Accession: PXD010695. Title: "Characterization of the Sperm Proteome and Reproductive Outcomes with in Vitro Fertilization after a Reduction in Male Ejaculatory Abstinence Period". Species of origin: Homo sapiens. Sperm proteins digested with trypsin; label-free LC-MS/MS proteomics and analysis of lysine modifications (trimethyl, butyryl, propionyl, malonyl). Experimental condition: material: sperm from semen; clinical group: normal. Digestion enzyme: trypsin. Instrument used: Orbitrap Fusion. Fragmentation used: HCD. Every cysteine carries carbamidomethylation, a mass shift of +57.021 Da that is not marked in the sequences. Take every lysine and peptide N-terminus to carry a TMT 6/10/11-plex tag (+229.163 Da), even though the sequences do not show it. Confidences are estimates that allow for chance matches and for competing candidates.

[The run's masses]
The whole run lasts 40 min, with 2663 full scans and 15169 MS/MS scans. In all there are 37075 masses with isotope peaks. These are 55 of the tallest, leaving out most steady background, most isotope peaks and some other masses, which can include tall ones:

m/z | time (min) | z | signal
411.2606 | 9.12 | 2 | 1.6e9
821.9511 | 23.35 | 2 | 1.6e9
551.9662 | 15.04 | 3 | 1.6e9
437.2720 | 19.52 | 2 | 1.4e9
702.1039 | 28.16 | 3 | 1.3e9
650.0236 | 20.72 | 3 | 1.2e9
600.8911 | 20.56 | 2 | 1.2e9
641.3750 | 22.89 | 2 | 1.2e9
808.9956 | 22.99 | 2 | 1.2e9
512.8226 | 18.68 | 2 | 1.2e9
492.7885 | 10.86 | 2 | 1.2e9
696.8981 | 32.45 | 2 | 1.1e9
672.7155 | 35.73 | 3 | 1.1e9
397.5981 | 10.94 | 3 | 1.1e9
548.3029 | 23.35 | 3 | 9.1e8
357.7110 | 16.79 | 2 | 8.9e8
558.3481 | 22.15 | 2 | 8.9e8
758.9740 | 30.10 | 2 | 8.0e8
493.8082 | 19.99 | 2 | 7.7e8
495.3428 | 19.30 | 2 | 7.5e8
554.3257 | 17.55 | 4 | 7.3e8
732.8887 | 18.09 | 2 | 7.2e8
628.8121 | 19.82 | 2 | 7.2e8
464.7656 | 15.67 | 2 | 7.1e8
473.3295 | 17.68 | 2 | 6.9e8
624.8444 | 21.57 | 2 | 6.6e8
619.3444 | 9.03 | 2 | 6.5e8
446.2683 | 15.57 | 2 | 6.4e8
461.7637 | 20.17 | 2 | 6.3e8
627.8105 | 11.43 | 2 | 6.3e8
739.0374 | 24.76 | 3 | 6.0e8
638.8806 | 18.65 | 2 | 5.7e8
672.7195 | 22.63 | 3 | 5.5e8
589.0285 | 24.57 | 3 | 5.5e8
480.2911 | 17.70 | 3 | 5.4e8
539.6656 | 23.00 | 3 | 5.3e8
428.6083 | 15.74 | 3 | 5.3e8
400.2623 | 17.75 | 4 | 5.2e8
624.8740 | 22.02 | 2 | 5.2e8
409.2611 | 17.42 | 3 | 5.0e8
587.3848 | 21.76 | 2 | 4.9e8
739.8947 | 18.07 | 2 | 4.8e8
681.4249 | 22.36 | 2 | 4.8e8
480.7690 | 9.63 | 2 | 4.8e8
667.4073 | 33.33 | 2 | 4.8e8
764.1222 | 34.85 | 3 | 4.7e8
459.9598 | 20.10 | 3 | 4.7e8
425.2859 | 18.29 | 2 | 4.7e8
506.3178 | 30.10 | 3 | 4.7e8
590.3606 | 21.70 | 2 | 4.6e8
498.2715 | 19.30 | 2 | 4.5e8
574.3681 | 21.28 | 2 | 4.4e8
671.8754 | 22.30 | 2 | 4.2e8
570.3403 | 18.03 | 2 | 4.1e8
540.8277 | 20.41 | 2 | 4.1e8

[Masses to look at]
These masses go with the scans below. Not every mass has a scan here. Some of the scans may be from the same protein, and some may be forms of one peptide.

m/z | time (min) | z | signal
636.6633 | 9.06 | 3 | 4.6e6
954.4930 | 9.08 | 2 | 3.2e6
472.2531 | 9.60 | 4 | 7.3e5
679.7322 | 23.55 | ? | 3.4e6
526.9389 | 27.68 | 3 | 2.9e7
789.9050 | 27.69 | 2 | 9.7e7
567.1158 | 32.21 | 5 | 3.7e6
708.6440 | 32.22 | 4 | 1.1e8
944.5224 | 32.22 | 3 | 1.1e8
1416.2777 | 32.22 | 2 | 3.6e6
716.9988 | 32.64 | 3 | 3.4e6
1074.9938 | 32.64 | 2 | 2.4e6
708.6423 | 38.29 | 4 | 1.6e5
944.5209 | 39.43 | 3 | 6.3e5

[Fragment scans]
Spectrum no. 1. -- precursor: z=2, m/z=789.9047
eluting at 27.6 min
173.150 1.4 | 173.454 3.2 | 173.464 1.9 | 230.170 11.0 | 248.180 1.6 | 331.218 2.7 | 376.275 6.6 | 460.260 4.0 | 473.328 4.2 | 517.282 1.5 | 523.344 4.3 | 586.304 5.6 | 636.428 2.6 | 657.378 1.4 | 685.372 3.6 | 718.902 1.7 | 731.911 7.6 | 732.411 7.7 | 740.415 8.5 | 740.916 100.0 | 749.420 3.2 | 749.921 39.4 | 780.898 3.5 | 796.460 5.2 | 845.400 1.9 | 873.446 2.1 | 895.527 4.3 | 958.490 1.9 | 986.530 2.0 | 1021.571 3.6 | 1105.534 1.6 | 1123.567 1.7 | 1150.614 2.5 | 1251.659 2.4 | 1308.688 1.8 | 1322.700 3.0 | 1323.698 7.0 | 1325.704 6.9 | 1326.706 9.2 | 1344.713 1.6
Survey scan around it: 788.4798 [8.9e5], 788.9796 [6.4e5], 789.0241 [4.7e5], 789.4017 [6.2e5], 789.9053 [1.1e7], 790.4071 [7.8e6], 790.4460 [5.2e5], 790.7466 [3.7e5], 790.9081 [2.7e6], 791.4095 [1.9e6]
Ion assignments: whole tag = 230.17; b1+ = 331.22; y1+ = 376.28; b2+ = 460.26; b3+ = 517.28; y2+ = 523.34; b4-H3PO4+ = 586.30; y3+ = 636.43; b5-H3PO4+ = 685.37; precursor-H3PO4++ = 740.92; precursor-H2O++ = 780.90; y4+ = 796.46; b6-H3PO4+ = 845.40; y5+ = 895.53; b7-H3PO4+ = 958.49; y7-H3PO4+ = 1021.57; y8-H3PO4+ = 1150.61
Assignment: TEGS(+79.97)VCLFK
Confidence in the match: 0.99

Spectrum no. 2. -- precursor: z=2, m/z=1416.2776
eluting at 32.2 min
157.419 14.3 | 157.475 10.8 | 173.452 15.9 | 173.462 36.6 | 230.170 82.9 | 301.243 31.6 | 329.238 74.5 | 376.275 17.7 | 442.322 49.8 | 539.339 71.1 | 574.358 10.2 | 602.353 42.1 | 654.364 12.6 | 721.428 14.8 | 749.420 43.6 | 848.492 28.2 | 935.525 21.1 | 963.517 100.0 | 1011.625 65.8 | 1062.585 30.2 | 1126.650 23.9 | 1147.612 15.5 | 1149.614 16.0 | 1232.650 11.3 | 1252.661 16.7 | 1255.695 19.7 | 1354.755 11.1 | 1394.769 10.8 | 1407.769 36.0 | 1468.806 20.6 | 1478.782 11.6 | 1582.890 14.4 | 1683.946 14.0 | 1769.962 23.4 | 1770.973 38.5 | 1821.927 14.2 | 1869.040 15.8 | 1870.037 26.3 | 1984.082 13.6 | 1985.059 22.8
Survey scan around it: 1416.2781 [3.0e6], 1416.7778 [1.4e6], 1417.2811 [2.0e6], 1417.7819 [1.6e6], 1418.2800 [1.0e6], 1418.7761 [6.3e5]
Ion assignments: whole tag = 230.17; a1+ = 301.24; b1+ = 329.24; y1+ = 376.28; b2+ = 442.32; y2+ = 539.34; a3+ = 574.36; b3+ = 602.35; y3+ = 654.36; a4+ = 721.43; b4+ = 749.42; b5+ = 848.49; a6+ = 935.53; b6+ = 963.52; y4+ = 1011.63; b7+ = 1062.59; y5+ = 1126.65; b8+ = 1149.61; b9-H2O+ = 1232.65; y6+ = 1255.70; y7+ = 1354.76; precursor-NH3++ = 1407.77; y8+ = 1468.81; y11+ = 1769.96; y11+ 13C = 1770.97; y12+ = 1869.04; y12+ 13C = 1870.04
Assignment: VICFVDVSTLNVEDKDYK
Confidence in the match: 0.99

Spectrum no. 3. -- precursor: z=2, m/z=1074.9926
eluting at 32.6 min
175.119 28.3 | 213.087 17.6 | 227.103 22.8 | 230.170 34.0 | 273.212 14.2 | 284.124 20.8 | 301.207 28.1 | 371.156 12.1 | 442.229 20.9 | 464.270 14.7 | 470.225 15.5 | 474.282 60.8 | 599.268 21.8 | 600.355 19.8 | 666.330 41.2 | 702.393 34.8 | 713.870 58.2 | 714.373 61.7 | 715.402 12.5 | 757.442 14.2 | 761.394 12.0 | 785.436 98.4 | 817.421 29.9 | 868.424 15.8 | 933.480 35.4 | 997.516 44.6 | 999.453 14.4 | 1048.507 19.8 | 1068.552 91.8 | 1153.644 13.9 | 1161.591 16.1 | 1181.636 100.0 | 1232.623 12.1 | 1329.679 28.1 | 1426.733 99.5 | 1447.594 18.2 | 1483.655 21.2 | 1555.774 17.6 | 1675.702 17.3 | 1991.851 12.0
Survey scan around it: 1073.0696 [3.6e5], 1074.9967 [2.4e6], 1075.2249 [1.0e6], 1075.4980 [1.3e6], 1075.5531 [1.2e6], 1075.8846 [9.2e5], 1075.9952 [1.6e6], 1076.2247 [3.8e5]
Ion assignments: y1+ = 175.12; whole tag = 230.17; a1+ = 273.21; b1+ = 301.21; b2+ = 464.27; y3+ = 474.28; b4+ = 666.33; y5+ = 702.39; y6+ = 817.42; b6+ = 868.42; b11+ = 1447.59; y12+ = 1483.66; b13+ = 1675.70
Assignment: AYSDTTMMSDDIDWLR
Confidence in the match: 0.99

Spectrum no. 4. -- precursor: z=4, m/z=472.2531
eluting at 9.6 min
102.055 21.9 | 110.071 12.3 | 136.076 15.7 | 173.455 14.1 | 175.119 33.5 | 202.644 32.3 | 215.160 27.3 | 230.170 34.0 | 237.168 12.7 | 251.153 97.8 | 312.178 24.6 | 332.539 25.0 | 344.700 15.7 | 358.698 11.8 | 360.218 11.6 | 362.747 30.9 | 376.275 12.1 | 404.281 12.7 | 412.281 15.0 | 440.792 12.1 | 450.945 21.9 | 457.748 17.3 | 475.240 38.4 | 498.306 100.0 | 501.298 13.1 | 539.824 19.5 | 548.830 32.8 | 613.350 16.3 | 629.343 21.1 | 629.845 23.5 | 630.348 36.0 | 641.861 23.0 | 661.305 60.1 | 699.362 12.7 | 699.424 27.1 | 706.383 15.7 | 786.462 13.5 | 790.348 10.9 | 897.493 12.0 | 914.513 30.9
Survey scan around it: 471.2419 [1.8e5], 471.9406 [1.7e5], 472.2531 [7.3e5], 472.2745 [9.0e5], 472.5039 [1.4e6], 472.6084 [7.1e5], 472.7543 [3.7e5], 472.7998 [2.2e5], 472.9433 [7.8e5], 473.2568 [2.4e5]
Ion assignments: immonium E = 102.06; immonium H = 110.07; immonium Y = 136.08; y1+ = 175.12; whole tag = 230.17; y2+ = 312.18; b5+++ = 332.54; b2++ = 362.75; b3++ = 412.28; b4++ = 440.79; y3+ = 475.24; b5++ = 498.31; b6-H2O++ = 539.82; b6++ = 548.83; b7++ = 613.35; b8++ = 641.86; y5+ = 661.31; b9++ = 706.38; y6+ = 790.35
Assignment: HKVGDTEGEYHR
Confidence in the match: 0.99

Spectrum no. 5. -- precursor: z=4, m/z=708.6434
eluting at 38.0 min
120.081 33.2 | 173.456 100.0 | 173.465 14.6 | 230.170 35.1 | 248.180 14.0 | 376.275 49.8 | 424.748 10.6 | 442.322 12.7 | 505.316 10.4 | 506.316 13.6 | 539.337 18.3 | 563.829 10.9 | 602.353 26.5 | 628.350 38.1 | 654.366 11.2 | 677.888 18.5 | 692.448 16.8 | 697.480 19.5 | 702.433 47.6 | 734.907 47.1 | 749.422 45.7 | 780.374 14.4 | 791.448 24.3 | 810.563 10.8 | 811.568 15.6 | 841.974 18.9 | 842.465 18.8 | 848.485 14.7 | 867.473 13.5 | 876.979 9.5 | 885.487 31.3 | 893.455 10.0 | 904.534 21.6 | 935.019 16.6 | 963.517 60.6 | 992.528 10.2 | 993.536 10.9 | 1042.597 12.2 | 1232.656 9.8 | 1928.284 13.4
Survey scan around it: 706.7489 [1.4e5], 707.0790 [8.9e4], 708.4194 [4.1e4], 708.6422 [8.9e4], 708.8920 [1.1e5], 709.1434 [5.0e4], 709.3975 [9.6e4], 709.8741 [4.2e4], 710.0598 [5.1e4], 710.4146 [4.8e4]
The same neutral mass as scan 2, in a different charge state, but 6 min later. Shared peaks include that scan's b2+, b3+, b4+, b5+, b6+, y1+, y2+ and y3+.
Ion assignments: immonium F = 120.08; whole tag = 230.17; y1+ = 376.28; b2+ = 442.32; y4++ = 506.32; y2+ = 539.34; y5++ = 563.83; b3+ = 602.35; y6++ = 628.35; y3+ = 654.37; y7++ = 677.89; y8++ = 734.91; b4+ = 749.42; y9++ = 791.45; y10++ = 841.97; b5+ = 848.49; y11-NH3++ = 876.98; y11++ = 885.49; y12++ = 935.02; b6+ = 963.52; y13++ = 992.53; b9-H2O+ = 1232.66
Assignment: VICFVDVSTLNVEDKDYK
Confidence in the match: 0.99

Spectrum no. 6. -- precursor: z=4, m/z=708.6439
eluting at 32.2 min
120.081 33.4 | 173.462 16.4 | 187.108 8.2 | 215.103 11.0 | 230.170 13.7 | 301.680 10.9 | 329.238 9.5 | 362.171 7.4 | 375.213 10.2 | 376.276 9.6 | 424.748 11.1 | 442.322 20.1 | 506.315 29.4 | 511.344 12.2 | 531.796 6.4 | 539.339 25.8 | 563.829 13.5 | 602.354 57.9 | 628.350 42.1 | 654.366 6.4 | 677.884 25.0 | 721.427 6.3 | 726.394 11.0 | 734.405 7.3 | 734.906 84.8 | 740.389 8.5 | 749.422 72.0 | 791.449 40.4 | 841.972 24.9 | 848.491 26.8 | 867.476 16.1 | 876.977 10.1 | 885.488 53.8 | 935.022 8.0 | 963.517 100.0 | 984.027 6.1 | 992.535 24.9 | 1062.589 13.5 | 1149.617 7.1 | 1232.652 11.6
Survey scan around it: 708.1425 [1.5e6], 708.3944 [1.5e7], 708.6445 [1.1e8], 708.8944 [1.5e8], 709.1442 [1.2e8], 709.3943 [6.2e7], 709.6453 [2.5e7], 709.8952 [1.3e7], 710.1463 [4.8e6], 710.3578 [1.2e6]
The same precursor as scan 5, but 6 min earlier. Recurring here: scan 5's y6++, y7++, y8++, y9++, y10++, y11++, y12++ and y13++.
Ion assignments: immonium F = 120.08; int. VS = 187.11; int. VD = 215.10; whole tag = 230.17; b1+ = 329.24; int. FVD = 362.17; y1+ = 376.28; b2+ = 442.32; y4++ = 506.32; y2+ = 539.34; y5++ = 563.83; b3+ = 602.35; y6++ = 628.35; y3+ = 654.37; y7++ = 677.88; a4+ = 721.43; y8-NH3++ = 726.39; y8++ = 734.91; b4+ = 749.42; y9++ = 791.45; y10++ = 841.97; b5+ = 848.49; y11-NH3++ = 876.98; y11++ = 885.49; y12++ = 935.02; b6+ = 963.52; y13-NH3++ = 984.03; y13++ = 992.54; b7+ = 1062.59; b8+ = 1149.62; b9-H2O+ = 1232.65
Assignment: VICFVDVSTLNVEDKDYK
Confidence in the match: 0.99

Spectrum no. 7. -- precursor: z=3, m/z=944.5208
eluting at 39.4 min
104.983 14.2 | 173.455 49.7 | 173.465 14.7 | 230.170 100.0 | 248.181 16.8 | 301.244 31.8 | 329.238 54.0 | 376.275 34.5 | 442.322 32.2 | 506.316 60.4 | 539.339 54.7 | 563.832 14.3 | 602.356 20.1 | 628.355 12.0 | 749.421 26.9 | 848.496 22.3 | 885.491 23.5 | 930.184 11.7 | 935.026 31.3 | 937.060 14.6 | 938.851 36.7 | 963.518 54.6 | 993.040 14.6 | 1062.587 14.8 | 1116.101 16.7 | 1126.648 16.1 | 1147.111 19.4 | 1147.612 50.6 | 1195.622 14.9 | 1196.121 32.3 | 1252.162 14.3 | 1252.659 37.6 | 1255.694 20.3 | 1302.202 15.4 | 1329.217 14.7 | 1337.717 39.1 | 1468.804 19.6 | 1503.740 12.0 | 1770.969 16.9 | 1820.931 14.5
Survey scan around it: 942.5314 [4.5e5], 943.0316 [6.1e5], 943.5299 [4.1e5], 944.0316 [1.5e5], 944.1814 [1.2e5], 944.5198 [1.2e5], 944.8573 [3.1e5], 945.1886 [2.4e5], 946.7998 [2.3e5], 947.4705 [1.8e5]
The same neutral mass as scan 2, at another charge, but 7 min later. The peaks in common include scan 2's b5+, b6+, b7+, y1+, y2+, y5+, y6+ and y8+.
Ion assignments: whole tag = 230.17; a1+ = 301.24; b1+ = 329.24; y1+ = 376.28; b2+ = 442.32; y4++ = 506.32; y2+ = 539.34; y5++ = 563.83; b3+ = 602.36; y6++ = 628.36; b4+ = 749.42; b5+ = 848.50; y11++ = 885.49; y12++ = 935.03; precursor-NH3+++ = 938.85; b6+ = 963.52; b7+ = 1062.59; y5+ = 1126.65; b16++ = 1147.11; b16++ 13C = 1147.61; y16++ = 1195.62; y16++ 13C = 1196.12; y17++ = 1252.16; y17++ 13C = 1252.66; y6+ = 1255.69; y8+ = 1468.80; b14+ = 1820.93
Assignment: VICFVDVSTLNVEDKDYK
Confidence in the match: 0.99

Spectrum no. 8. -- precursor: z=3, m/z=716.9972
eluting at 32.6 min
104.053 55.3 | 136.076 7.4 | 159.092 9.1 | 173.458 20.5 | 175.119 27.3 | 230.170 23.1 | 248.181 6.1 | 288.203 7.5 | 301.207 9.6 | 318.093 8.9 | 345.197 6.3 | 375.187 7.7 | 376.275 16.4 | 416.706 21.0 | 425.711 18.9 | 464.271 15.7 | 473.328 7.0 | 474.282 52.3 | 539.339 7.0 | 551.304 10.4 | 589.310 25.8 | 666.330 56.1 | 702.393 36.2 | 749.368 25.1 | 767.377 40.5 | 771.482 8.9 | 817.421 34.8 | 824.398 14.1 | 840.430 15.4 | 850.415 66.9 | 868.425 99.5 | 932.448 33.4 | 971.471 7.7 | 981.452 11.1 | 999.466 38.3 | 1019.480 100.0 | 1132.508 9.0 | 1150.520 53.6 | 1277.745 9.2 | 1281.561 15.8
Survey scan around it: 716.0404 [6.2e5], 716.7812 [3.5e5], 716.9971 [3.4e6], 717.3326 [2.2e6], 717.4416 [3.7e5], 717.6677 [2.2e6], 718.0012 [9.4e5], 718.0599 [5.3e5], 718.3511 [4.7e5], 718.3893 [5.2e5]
The same neutral mass as scan 3, in a different charge state and at about the same time. Recurring here: scan 3's b1+, b2+, b4+, b6+, y1+, y3+, y5+ and y6+.
Ion assignments: immonium M = 104.05; immonium Y = 136.08; immonium W = 159.09; y1+ = 175.12; whole tag = 230.17; y2+ = 288.20; b1+ = 301.21; int. SDD = 318.09; b2+ = 464.27; y3+ = 474.28; b3+ = 551.30; y4+ = 589.31; b4+ = 666.33; y5+ = 702.39; b5-H2O+ = 749.37; b5+ = 767.38; y6+ = 817.42; a6+ = 840.43; b6-H2O+ = 850.42; b6+ = 868.43; y7+ = 932.45; a7+ = 971.47; b7-H2O+ = 981.45; b7+ = 999.47; y8+ = 1019.48; y9-H2O+ = 1132.51; y9+ = 1150.52; y10+ = 1281.56
Assignment: AYSDTTMMSDDIDWLR
Confidence in the match: 0.99

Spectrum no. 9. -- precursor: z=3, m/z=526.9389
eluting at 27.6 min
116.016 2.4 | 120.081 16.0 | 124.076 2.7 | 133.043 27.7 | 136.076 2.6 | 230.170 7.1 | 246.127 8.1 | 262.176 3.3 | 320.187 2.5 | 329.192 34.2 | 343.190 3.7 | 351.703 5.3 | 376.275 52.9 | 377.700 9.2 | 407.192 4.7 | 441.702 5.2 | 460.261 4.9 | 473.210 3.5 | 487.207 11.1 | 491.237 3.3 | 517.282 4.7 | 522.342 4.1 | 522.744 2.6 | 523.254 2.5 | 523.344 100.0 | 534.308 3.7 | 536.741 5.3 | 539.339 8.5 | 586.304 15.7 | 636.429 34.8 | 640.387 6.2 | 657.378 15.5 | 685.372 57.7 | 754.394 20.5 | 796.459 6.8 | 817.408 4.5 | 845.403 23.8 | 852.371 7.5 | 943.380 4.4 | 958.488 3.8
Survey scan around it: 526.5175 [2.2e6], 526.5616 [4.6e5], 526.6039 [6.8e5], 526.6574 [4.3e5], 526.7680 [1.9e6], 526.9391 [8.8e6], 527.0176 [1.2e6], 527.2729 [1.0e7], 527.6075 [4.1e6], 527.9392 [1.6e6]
The same neutral mass as scan 1, at another charge and at about the same time. Shared peaks include that scan's b2+, b3+, y1+, y2+, y3+ and y4+.
Ion assignments: immonium F = 120.08; immonium C(cam) = 133.04; whole tag = 230.17; y2++ = 262.18; y1+ = 376.28; b2+ = 460.26; b3+ = 517.28; y6-NH3++ = 523.25; y2+ = 523.34; b4-H3PO4+ = 586.30; y3+ = 636.43; b5-H3PO4+ = 685.37; y4+ = 796.46; b6-H3PO4+ = 845.40; b6+ = 943.38; b7-H3PO4+ = 958.49
Assignment: TEGS(+79.97)VCLFK
Confidence in the match: 0.99

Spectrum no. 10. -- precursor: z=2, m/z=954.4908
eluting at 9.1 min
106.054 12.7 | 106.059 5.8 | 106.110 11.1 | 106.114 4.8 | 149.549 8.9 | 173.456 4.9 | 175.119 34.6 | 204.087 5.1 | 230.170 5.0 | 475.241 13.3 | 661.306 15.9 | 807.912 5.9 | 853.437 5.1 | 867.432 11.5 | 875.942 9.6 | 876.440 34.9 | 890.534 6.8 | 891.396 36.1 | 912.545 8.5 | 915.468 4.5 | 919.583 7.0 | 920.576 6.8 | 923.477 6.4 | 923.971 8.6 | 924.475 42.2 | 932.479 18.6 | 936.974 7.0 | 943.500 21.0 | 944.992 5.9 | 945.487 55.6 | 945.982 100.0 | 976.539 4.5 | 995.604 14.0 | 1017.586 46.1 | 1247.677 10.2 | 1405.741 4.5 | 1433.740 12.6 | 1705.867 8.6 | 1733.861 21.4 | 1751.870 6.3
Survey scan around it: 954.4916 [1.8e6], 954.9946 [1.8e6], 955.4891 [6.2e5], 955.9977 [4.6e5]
Ion assignments: y1+ = 175.12; whole tag = 230.17; y3+ = 475.24; y5+ = 661.31; b11++ = 867.43; y7+ = 891.40; precursor-H2O++ = 945.49; precursor-NH3++ = 945.98; b5+ = 1017.59; b7+ = 1247.68; a9+ = 1405.74; b9+ = 1433.74; a11+ = 1705.87; b11+ = 1733.86
Assignment: HKVGDTEGEYHR plus a sodium ion in place of a proton (+21.982 Da), site not determined
Confidence in the match: 0.40

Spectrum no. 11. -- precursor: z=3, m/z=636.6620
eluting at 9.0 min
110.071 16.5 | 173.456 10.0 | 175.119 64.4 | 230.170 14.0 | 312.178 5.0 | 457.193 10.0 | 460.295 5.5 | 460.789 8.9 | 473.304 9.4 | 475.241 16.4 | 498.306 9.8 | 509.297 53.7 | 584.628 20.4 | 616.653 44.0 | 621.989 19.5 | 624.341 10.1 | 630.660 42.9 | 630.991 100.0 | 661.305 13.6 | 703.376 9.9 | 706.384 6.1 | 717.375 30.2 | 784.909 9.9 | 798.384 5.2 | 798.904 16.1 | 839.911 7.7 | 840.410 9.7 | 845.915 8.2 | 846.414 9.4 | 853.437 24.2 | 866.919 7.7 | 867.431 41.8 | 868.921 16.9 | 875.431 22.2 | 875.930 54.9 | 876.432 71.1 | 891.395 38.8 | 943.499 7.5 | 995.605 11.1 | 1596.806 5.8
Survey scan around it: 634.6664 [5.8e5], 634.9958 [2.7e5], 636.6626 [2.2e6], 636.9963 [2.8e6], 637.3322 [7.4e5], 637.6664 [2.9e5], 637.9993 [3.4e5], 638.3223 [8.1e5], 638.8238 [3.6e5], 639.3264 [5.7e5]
Ion assignments: immonium H = 110.07; y1+ = 175.12; whole tag = 230.17; y2+ = 312.18; y7++ = 457.19; y3+ = 475.24; b5++ = 498.31; b7++ = 624.34; precursor-H2O+++ = 630.66; precursor-NH3+++ = 630.99; y5+ = 661.31; b9++ = 717.38; b10++ = 798.90; b11++ = 867.43; b5+ = 995.61; b10+ = 1596.81
Assignment: HKVGDTEGEYHR with a sodium ion in place of a proton (+21.982 Da); the site is not settled
Confidence in the match: 0.40

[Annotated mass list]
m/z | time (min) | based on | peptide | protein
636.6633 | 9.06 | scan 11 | HKVGDTEGEYHR with a sodium ion in place of a proton (+21.982 Da); the site is not settled (only a guess) | AKAP4, if the peptide is right
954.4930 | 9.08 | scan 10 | HKVGDTEGEYHR and a sodium ion in place of a proton (+21.982 Da), position not fixed by the fragments (only a guess) | AKAP4, if the peptide is right
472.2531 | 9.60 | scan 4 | HKVGDTEGEYHR | AKAP4
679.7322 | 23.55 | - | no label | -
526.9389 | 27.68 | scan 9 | TEGS(+79.97)VCLFK | AKAP4
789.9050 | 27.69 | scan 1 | TEGS(+79.97)VCLFK | AKAP4
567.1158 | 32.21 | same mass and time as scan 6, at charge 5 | VICFVDVSTLNVEDKDYK | AKAP4
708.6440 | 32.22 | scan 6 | VICFVDVSTLNVEDKDYK | AKAP4
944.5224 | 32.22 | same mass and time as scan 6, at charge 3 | VICFVDVSTLNVEDKDYK | AKAP4
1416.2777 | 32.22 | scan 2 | VICFVDVSTLNVEDKDYK | AKAP4
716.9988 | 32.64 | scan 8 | AYSDTTMMSDDIDWLR | AKAP4
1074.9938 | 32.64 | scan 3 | AYSDTTMMSDDIDWLR | AKAP4
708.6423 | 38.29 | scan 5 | VICFVDVSTLNVEDKDYK | AKAP4
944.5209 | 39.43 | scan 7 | VICFVDVSTLNVEDKDYK | AKAP4

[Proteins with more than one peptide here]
- Scans 1, 2, 3, 4, 5, 6, 7, 8 and 9: 4 peptides of A-kinase anchor protein 4 (AKAP4, Q5JQC9). These scans cover residues 3-18, 41-58, 93-101 and 138-149 of its 854 residues. Scans 10 and 11 may belong here too.